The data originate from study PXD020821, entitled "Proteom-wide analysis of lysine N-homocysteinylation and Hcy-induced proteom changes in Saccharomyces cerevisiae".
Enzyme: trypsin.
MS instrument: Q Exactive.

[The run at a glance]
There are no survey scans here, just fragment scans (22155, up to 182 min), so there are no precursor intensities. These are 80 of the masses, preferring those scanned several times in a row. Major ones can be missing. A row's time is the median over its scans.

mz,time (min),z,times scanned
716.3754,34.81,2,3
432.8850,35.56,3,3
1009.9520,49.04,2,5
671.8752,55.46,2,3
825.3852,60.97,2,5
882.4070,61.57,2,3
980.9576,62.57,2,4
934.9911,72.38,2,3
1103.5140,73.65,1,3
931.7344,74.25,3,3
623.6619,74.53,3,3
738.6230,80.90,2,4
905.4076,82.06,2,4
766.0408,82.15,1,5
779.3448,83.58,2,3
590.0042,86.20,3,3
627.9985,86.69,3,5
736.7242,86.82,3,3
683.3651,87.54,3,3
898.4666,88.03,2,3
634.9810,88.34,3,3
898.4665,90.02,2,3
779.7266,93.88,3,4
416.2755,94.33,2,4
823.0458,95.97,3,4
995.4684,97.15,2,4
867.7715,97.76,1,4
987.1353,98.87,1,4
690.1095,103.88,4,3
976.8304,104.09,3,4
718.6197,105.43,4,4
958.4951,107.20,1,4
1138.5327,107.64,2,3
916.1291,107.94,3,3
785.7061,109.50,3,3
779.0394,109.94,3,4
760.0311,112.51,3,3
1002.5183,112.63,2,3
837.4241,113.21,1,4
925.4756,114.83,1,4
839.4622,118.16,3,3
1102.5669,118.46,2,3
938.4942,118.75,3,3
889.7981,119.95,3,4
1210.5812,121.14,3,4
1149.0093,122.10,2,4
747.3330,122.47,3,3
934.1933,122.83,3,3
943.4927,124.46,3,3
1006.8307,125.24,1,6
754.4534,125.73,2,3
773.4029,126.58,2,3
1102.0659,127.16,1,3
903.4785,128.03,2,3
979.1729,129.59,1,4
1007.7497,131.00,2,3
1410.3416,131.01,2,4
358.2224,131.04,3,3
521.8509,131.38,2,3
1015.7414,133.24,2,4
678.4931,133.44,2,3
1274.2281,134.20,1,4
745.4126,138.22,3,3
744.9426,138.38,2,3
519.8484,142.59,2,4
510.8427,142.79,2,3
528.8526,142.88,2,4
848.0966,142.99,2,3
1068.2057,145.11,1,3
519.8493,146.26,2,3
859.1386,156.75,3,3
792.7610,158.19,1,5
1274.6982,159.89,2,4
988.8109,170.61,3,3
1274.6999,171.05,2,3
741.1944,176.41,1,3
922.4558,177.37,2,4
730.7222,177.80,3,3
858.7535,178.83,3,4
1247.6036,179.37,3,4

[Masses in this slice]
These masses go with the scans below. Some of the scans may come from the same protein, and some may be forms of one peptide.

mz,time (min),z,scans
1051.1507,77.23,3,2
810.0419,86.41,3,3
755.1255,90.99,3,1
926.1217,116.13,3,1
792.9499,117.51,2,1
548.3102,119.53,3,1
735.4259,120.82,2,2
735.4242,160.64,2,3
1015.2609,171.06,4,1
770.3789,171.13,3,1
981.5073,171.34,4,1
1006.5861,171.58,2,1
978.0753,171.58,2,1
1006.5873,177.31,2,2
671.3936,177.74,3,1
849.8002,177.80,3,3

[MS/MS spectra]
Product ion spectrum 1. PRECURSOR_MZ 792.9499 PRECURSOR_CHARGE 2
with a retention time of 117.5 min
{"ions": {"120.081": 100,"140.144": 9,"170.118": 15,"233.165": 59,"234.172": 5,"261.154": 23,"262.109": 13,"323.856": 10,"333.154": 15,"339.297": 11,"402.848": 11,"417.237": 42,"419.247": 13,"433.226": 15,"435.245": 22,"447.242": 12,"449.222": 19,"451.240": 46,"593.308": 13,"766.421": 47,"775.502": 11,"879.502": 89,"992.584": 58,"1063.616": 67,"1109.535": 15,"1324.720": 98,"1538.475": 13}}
Assignment: FLGGFAIITK[+57.0215]SFAR (long shot)
From: Aconitate hydratase, mitochondrial (ACO1, P19414, Saccharomyces cerevisiae), if the peptide is right
Fragment matches: 120.081 (imm(F)) | 233.165 (a2+) | 333.154 (internal GGFA) | 593.308 (b6+) | 766.421 (y6+) | 879.502 (y7+) | 992.584 (y8+) | 1063.616 (y9+) | 1324.720 (y12+)

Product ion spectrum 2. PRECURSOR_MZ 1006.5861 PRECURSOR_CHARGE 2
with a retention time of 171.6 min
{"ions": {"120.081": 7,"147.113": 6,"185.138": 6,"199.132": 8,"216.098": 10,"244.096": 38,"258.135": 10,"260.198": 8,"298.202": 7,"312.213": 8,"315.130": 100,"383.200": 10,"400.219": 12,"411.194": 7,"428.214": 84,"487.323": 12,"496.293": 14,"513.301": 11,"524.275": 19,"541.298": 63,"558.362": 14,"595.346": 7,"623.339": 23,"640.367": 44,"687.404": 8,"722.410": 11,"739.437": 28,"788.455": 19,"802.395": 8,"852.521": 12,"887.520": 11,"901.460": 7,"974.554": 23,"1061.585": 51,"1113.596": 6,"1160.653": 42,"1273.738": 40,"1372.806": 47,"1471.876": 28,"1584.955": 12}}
Assignment: GE[+57.0215]ALLVVLVSSVTEANIIK (long shot); else [+57.0215]-GEALLVVLVSSVTEANIIK (long shot)
The fragments leave the site open.
From: Small ribosomal subunit protein eS12 (RPS12, P48589, Saccharomyces cerevisiae), if the peptide is right
Fragment matches (top candidate): 147.113 (y1+) | 216.098 (a2+) | 244.096 (b2+) | 260.198 (y2+) | 315.130 (b3+) | 400.219 (a4+) | 428.214 (b4+) | 487.323 (y4+) | 513.301 (a5+) | 541.298 (b5+) | 558.362 (y5+) | 640.367 (b6+) | 687.404 (y6+) | 739.437 (b7+) | 788.455 (y7+) | 852.521 (b8+) | 887.520 (y8+) | 974.554 (y9+) | 1061.585 (y10+) | 1160.653 (y11+) | 1273.738 (y12+) | 1372.806 (y13+) | 1471.876 (y14+) | 1584.955 (y15+)

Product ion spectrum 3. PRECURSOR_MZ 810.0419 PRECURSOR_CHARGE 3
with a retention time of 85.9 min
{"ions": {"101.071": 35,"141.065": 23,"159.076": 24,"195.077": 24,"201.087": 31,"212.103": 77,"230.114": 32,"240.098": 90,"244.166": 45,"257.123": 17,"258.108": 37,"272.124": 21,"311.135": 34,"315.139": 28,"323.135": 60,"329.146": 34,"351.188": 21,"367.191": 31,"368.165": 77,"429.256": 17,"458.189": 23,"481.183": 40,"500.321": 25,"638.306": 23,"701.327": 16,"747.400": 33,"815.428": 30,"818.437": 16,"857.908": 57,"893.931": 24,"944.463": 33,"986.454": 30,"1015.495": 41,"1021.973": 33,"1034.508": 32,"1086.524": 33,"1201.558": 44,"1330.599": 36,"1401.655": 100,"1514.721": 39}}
Assignment: SAGN[+0.9840]AAGASPEGNAKEARANPEDSR (long shot); else SAGNAAGASPEGN[+0.9840]AKEARANPEDSR (long shot)
From: non-specific serine/threonine protein kinase (TRIO, A0A9L0R1B8, Equus caballus), if the peptide is right
Fragment matches (top candidate): 141.065 (b2-H2O+) | 159.076 (b2+) | 944.463 (y8+) | 1015.495 (y9+) | 1514.721 (y14+)

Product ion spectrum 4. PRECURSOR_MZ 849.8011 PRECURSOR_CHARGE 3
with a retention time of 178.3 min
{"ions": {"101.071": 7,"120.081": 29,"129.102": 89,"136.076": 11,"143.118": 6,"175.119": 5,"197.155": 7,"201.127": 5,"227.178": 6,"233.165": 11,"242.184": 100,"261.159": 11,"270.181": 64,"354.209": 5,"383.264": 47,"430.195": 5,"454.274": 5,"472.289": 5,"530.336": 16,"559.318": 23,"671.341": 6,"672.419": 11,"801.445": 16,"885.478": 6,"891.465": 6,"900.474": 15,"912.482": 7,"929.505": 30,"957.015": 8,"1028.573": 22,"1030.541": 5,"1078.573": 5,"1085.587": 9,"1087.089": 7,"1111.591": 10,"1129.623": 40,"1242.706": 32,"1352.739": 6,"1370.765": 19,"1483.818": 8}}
Assignment: [+57.0215]-LRPPNIPRSSSDFFYPKSLIR (long shot); else TRLSLEAEVSELKAELSSLQTSR (long shot)
The evidence is split between these peptides.
From: Actin-binding LIM protein 1 (Ablim1, Q8K4G5, Mus musculus), if the peptide is right
Fragment matches (top candidate): 120.081 (imm(F)) | 136.076 (imm(Y)) | 143.118 (a1+) | 175.119 (y1+) | 261.159 (b4++) | 891.465 (y15-H2O++) | 900.474 (y15++) | 957.015 (y16++) | 1030.541 (b17++)

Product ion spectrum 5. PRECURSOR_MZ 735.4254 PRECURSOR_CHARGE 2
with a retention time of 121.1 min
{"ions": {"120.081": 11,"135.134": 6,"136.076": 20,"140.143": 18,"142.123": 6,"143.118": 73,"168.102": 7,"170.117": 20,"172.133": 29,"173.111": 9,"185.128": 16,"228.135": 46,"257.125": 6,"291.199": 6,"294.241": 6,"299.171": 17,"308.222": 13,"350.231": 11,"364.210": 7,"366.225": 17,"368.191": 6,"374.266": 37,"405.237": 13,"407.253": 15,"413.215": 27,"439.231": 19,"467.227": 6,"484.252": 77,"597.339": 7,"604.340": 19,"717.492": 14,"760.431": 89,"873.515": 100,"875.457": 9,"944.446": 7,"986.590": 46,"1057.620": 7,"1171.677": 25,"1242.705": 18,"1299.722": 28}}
Assignment: KKQFDLLLAEHK (likely)
From: Ataxin 7 like 1 (ATXN7L1, F7D4F1, Equus caballus), if the peptide is right
Fragment matches: 120.081 (imm(F)) | 185.128 (internal LA) | 413.215 (y3+) | 467.227 (y4-NH3+) | 484.252 (y4+) | 597.339 (y5+) | 760.431 (b6+) | 873.515 (b7+) | 986.590 (b8+) | 1057.620 (b9+)

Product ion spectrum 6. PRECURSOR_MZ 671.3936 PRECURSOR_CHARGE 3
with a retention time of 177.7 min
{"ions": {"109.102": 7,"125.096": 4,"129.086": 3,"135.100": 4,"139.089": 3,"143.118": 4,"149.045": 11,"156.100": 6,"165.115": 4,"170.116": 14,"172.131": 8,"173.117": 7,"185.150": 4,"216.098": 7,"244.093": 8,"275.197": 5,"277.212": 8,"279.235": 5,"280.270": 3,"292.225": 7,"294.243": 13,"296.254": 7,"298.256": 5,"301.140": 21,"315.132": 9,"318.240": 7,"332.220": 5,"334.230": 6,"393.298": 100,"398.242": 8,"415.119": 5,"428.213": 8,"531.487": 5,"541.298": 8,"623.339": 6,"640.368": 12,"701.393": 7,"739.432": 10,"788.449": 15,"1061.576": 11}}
Assignment: [+57.0215]-GEALLVVLVSSVTEANIIK (long shot)
From: Small ribosomal subunit protein eS12 (RPS12, P48589, Saccharomyces cerevisiae), if the peptide is right
Fragment matches: 216.098 (a2+) | 244.093 (b2+) | 315.132 (b3+) | 428.213 (b4+) | 541.298 (b5+) | 640.368 (b6+) | 739.432 (b7+) | 788.449 (y7+) | 1061.576 (y10+)

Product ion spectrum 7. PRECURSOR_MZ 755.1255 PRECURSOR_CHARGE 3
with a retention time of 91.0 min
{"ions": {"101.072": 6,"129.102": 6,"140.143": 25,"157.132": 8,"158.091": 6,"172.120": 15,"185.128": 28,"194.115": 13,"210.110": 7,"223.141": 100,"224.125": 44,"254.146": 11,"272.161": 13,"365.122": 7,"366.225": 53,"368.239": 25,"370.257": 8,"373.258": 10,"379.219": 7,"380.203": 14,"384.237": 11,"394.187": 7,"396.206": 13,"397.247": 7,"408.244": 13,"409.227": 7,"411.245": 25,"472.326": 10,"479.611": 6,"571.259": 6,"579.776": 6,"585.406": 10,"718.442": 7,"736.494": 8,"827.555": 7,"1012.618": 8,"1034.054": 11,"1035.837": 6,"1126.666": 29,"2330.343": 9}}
Assignment: LASVVAK[+114.0429]QLLNGQK[+114.0429]IVVVR (long shot)
From: Large ribosomal subunit protein uL13A (RPL16A, P26784, Saccharomyces cerevisiae), if the peptide is right
Fragment matches: 101.072 (imm(Q)) | 157.132 (a2+) | 158.091 (y1-NH3+) | 185.128 (b2+) | 254.146 (b3-H2O+) | 272.161 (b3+) | 373.258 (y3+) | 472.326 (y4+) | 585.406 (y5+) | 827.555 (y6+) | 1012.618 (y8+) | 1126.666 (y9+)

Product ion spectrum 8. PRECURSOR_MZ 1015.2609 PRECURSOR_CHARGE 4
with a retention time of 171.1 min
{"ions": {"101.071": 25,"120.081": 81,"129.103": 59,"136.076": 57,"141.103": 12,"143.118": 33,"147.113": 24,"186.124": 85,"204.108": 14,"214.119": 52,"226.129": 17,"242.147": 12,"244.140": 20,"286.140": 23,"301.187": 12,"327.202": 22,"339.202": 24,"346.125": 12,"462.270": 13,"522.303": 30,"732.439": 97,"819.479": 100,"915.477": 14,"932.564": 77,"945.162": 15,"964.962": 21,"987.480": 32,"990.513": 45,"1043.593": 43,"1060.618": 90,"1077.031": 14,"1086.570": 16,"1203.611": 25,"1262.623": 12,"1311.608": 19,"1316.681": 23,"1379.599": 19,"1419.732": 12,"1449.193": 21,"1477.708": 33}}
Assignment: GVLGYTEDAVVSSDFLGDTHASIFDASAGIQLSPK[+114.0429]FVK at M+2 (toss-up)
From: Glyceraldehyde-3-phosphate dehydrogenase 1 (TDH1, P00360, Saccharomyces cerevisiae), if the peptide is right
Fragment matches: 101.071 (imm(Q)) | 120.081 (imm(F)) | 129.103 (a2+) | 136.076 (imm(Y)) | 147.113 (y1+) | 286.140 (internal DAV) | 327.202 (b4+) | 346.125 (internal TED) | 522.303 (y8-NH3++) | 732.439 (y5+) | 819.479 (y6+) | 932.564 (y7+) | 987.480 (b10-H2O+) | 1043.593 (y8-NH3+) | 1060.618 (y8+)

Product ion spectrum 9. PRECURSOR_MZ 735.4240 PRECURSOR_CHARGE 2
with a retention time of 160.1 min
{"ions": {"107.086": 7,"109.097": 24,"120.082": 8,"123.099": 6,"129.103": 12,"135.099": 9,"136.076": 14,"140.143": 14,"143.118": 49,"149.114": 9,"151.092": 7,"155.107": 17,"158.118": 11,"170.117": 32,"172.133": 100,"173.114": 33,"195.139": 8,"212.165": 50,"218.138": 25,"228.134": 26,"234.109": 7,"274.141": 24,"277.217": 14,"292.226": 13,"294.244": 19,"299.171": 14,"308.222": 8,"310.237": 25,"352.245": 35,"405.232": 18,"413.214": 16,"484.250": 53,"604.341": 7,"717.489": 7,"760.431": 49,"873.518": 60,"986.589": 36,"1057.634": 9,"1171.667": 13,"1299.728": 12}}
Assignment: KKQFDLLLAEHK (very likely)
From: Ataxin 7 like 1 (ATXN7L1, F7D4F1, Equus caballus)
Fragment matches: 120.082 (imm(F)) | 129.103 (y1-H2O+) | 413.214 (y3+) | 484.250 (y4+) | 760.431 (b6+) | 873.518 (b7+) | 986.589 (b8+) | 1057.634 (b9+)

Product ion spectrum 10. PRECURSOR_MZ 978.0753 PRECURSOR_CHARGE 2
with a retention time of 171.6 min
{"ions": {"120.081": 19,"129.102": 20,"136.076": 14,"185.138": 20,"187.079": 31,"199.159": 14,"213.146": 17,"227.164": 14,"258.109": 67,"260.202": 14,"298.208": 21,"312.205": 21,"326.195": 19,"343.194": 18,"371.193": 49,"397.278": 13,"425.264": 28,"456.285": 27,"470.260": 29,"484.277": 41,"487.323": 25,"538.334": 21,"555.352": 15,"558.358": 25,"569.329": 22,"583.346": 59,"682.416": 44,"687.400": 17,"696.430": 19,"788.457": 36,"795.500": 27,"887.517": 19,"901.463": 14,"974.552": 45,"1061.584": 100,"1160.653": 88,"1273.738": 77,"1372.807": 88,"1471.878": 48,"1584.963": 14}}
Assignment: GEALLVVLVSSVTEANIIK (near certain)
From: Small ribosomal subunit protein eS12 (RPS12, P48589, Saccharomyces cerevisiae)
Fragment matches: 129.102 (y1-H2O+) | 258.109 (b3+) | 260.202 (y2+) | 371.193 (b4+) | 397.278 (internal ALLV) | 456.285 (a5+) | 484.277 (b5+) | 487.323 (y4+) | 555.352 (a6+) | 558.358 (y5+) | 583.346 (b6+) | 682.416 (b7+) | 687.400 (y6+) | 788.457 (y7+) | 795.500 (b8+) | 887.517 (y8+) | 974.552 (y9+) | 1061.584 (y10+) | 1160.653 (y11+) | 1273.738 (y12+) | 1372.807 (y13+) | 1471.878 (y14+) | 1584.963 (y15+)

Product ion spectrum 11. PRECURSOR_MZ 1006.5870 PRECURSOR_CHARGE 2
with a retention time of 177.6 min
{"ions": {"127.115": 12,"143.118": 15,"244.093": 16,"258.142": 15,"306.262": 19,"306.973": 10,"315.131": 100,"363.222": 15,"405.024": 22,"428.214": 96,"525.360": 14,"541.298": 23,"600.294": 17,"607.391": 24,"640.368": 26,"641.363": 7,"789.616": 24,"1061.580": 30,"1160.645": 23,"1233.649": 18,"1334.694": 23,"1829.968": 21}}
Assignment: [+57.0215]-GEALLVVLVSSVTEANIIK (toss-up)
From: Small ribosomal subunit protein eS12 (RPS12, P48589, Saccharomyces cerevisiae), if the peptide is right
Fragment matches: 244.093 (b2+) | 315.131 (b3+) | 428.214 (b4+) | 541.298 (b5+) | 640.368 (b6+) | 1061.580 (y10+) | 1160.645 (y11+)

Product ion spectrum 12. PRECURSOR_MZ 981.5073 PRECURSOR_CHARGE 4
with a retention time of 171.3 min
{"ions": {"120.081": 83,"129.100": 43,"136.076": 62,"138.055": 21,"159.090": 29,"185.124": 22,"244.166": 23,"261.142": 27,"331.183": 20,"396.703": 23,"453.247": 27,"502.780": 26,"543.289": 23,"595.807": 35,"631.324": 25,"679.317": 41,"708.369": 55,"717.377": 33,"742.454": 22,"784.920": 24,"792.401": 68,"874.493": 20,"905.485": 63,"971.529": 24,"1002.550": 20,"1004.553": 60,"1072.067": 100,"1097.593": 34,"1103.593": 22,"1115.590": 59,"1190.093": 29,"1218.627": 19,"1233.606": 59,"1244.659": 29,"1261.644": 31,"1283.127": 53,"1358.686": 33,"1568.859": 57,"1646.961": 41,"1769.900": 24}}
Assignment: HAAGQDVILVVDNTFLSPYISNPLNFGADIVVHSATK (very likely)
From: Cystathionine gamma-lyase (CYS3, P31373, Saccharomyces cerevisiae)
Fragment matches: 120.081 (imm(F)) | 136.076 (imm(Y)) | 396.703 (b8++) | 453.247 (b9++) | 502.780 (b10++) | 543.289 (y5+) | 679.317 (b7+) | 708.369 (b14-H2O++) | 717.377 (b14++) | 784.920 (y15++) | 792.401 (b8+) | 905.485 (b9+) | 1004.553 (b10+) | 1072.067 (y20++) | 1097.593 (y11+) | 1115.590 (y21++) | 1218.627 (b12+) | 1244.659 (y12+) | 1358.686 (y13+) | 1568.859 (y15+) | 1769.900 (y17+)

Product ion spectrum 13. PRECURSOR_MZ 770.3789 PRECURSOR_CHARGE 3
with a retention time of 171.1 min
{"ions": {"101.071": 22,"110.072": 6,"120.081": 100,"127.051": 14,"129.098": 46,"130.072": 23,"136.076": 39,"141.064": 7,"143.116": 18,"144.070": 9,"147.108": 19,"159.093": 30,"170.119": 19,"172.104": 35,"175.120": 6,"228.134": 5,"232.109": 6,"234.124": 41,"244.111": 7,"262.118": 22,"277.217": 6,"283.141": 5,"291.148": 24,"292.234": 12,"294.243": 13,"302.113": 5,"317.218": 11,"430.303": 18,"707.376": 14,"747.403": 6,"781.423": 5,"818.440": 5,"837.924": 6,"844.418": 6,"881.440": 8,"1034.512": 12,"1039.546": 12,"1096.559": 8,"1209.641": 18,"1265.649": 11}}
Assignment: [+57.0215]-NFSATGNFGFGIDEHIDLGIK (long shot); else NFSATGNFGFGIDEH[+57.0215]IDLGIK (long shot)
The fragments leave the site open.
From: Large ribosomal subunit protein uL5A (RPL11A, P0C0W9, Saccharomyces cerevisiae) (or a close relative), if the peptide is right
Fragment matches (top candidate): 110.072 (imm(H)) | 120.081 (imm(F)) | 262.118 (internal GFG) | 291.148 (a2+) | 302.113 (b2-NH3+) | 317.218 (y3+) | 430.303 (y4+) | 707.376 (y13++) | 837.924 (y15++) | 1039.546 (y9+) | 1209.641 (y11+)

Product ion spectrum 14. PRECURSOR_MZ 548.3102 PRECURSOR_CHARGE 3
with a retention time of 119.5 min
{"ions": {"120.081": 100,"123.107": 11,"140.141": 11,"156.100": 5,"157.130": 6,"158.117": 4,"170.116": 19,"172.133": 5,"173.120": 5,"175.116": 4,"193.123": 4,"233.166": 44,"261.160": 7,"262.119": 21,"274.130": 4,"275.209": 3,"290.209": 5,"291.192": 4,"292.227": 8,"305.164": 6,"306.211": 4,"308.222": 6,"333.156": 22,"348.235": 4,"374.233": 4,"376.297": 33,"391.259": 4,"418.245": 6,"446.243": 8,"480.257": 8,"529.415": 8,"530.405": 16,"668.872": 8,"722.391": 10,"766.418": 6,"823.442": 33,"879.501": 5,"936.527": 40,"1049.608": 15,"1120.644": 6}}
Assignment: FLGGFAIITK[+114.0429]SFAR at M+1 (near certain)
From: Aconitate hydratase, mitochondrial (ACO1, P19414, Saccharomyces cerevisiae)
Fragment matches: 120.081 (imm(F)) | 175.116 (y1+) | 233.166 (a2+) | 261.160 (b2+) | 262.119 (internal GGF) | 333.156 (internal GGFA) | 480.257 (y4+) | 722.391 (y5+) | 823.442 (y6+) | 936.527 (y7+) | 1049.608 (y8+) | 1120.644 (y9+)

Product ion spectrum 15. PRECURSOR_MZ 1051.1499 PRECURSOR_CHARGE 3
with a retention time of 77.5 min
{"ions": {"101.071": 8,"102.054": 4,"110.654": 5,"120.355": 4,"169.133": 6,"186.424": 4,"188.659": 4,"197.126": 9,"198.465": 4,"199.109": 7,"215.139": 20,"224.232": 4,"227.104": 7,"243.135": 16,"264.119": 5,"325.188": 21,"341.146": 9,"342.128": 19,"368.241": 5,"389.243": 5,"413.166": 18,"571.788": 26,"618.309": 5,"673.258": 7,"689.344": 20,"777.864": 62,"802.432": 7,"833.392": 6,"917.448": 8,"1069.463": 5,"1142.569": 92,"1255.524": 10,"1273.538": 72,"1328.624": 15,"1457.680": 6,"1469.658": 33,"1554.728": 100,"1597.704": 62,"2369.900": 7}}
Assignment: ELESAAYDH[+57.0215]AEPVQPEDAPQDIANDELK (long shot); else ELESAAYDHAE[+57.0215]PVQPEDAPQDIANDELK (long shot)
The fragments leave the site open.
From: 3-isopropylmalate dehydratase (LEU1, P07264, Saccharomyces cerevisiae), if the peptide is right
Fragment matches (top candidate): 101.071 (imm(Q)) | 102.054 (a1+) | 169.133 (internal PV-CO) | 197.126 (internal PV) | 199.109 (internal EP-CO) | 215.139 (a2+) | 227.104 (internal EP) | 243.135 (b2+) | 325.188 (internal PVQ) | 341.146 (internal PQD) | 342.128 (internal PED) | 389.243 (y3+) | 413.166 (internal PEDA) | 571.788 (y10++) | 618.309 (y5+) | 689.344 (y6+) | 777.864 (y14++) | 802.432 (y7+) | 833.392 (y15-NH3++) | 917.448 (y8+) | 1142.569 (y10+) | 1255.524 (b11-H2O+) | 1273.538 (b11+) | 1328.624 (y12+) | 1457.680 (y13+) | 1469.658 (b13+) | 1554.728 (y14+) | 1597.704 (b14+)

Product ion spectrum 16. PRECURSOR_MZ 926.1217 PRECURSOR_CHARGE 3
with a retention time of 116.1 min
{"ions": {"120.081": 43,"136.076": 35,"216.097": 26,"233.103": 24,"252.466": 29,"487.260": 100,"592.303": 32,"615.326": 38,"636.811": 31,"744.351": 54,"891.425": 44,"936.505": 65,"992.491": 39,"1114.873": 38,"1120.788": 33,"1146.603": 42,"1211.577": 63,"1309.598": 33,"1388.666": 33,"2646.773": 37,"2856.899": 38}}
Assignment: YTLDVEAFK[+114.0429]SVVSTETFEQPSQR at M+1 (very likely)
From: Large ribosomal subunit protein eL27A (RPL27A, P0C2H6, Saccharomyces cerevisiae) (or a close relative)
Fragment matches: 120.081 (imm(F)) | 136.076 (imm(Y)) | 216.097 (internal SQ) | 487.260 (y4+) | 592.303 (b5+) | 615.326 (y5+) | 744.351 (y6+) | 891.425 (y7+) | 992.491 (y8+) | 1309.598 (y11+)

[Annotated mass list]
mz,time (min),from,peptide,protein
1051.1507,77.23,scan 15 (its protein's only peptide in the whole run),ELESAAYDH[+57.0215]AEPVQPEDAPQDIANDELK (only a guess),"LEU1, if the peptide is right (rests on one peptide)"
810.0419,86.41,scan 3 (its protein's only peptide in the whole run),SAGN[+0.9840]AAGASPEGNAKEARANPEDSR (only a guess),"TRIO, if the peptide is right (rests on one peptide)"
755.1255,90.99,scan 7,LASVVAK[+114.0429]QLLNGQK[+114.0429]IVVVR (only a guess),"RPL16A, if the peptide is right"
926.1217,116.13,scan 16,YTLDVEAFK[+114.0429]SVVSTETFEQPSQR at M+1,RPL27A (or a close relative)
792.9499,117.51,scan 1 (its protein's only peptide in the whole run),FLGGFAIITK[+57.0215]SFAR (only a guess),"ACO1, if the peptide is right (rests on one peptide)"
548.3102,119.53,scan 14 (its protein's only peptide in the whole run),FLGGFAIITK[+114.0429]SFAR at M+1,ACO1 (rests on one peptide)
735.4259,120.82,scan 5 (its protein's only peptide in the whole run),KKQFDLLLAEHK (uncertain),"ATXN7L1, if the peptide is right (rests on one peptide)"
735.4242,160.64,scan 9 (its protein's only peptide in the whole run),KKQFDLLLAEHK,ATXN7L1 (rests on one peptide)
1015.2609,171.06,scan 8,GVLGYTEDAVVSSDFLGDTHASIFDASAGIQLSPK[+114.0429]FVK at M+2 (uncertain),"TDH1, if the peptide is right"
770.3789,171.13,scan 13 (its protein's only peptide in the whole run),[+57.0215]-NFSATGNFGFGIDEHIDLGIK (only a guess),"RPL11A (or a close relative), if the peptide is right (rests on one peptide)"
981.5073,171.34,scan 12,HAAGQDVILVVDNTFLSPYISNPLNFGADIVVHSATK,CYS3
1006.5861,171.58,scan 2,GE[+57.0215]ALLVVLVSSVTEANIIK (only a guess),"RPS12, if the peptide is right"
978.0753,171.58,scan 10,GEALLVVLVSSVTEANIIK,RPS12
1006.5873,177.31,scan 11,[+57.0215]-GEALLVVLVSSVTEANIIK (only a guess),"RPS12, if the peptide is right"
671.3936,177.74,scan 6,[+57.0215]-GEALLVVLVSSVTEANIIK (only a guess),"RPS12, if the peptide is right"
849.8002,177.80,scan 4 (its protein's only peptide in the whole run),[+57.0215]-LRPPNIPRSSSDFFYPKSLIR (only a guess),"Ablim1, if the peptide is right (rests on one peptide)"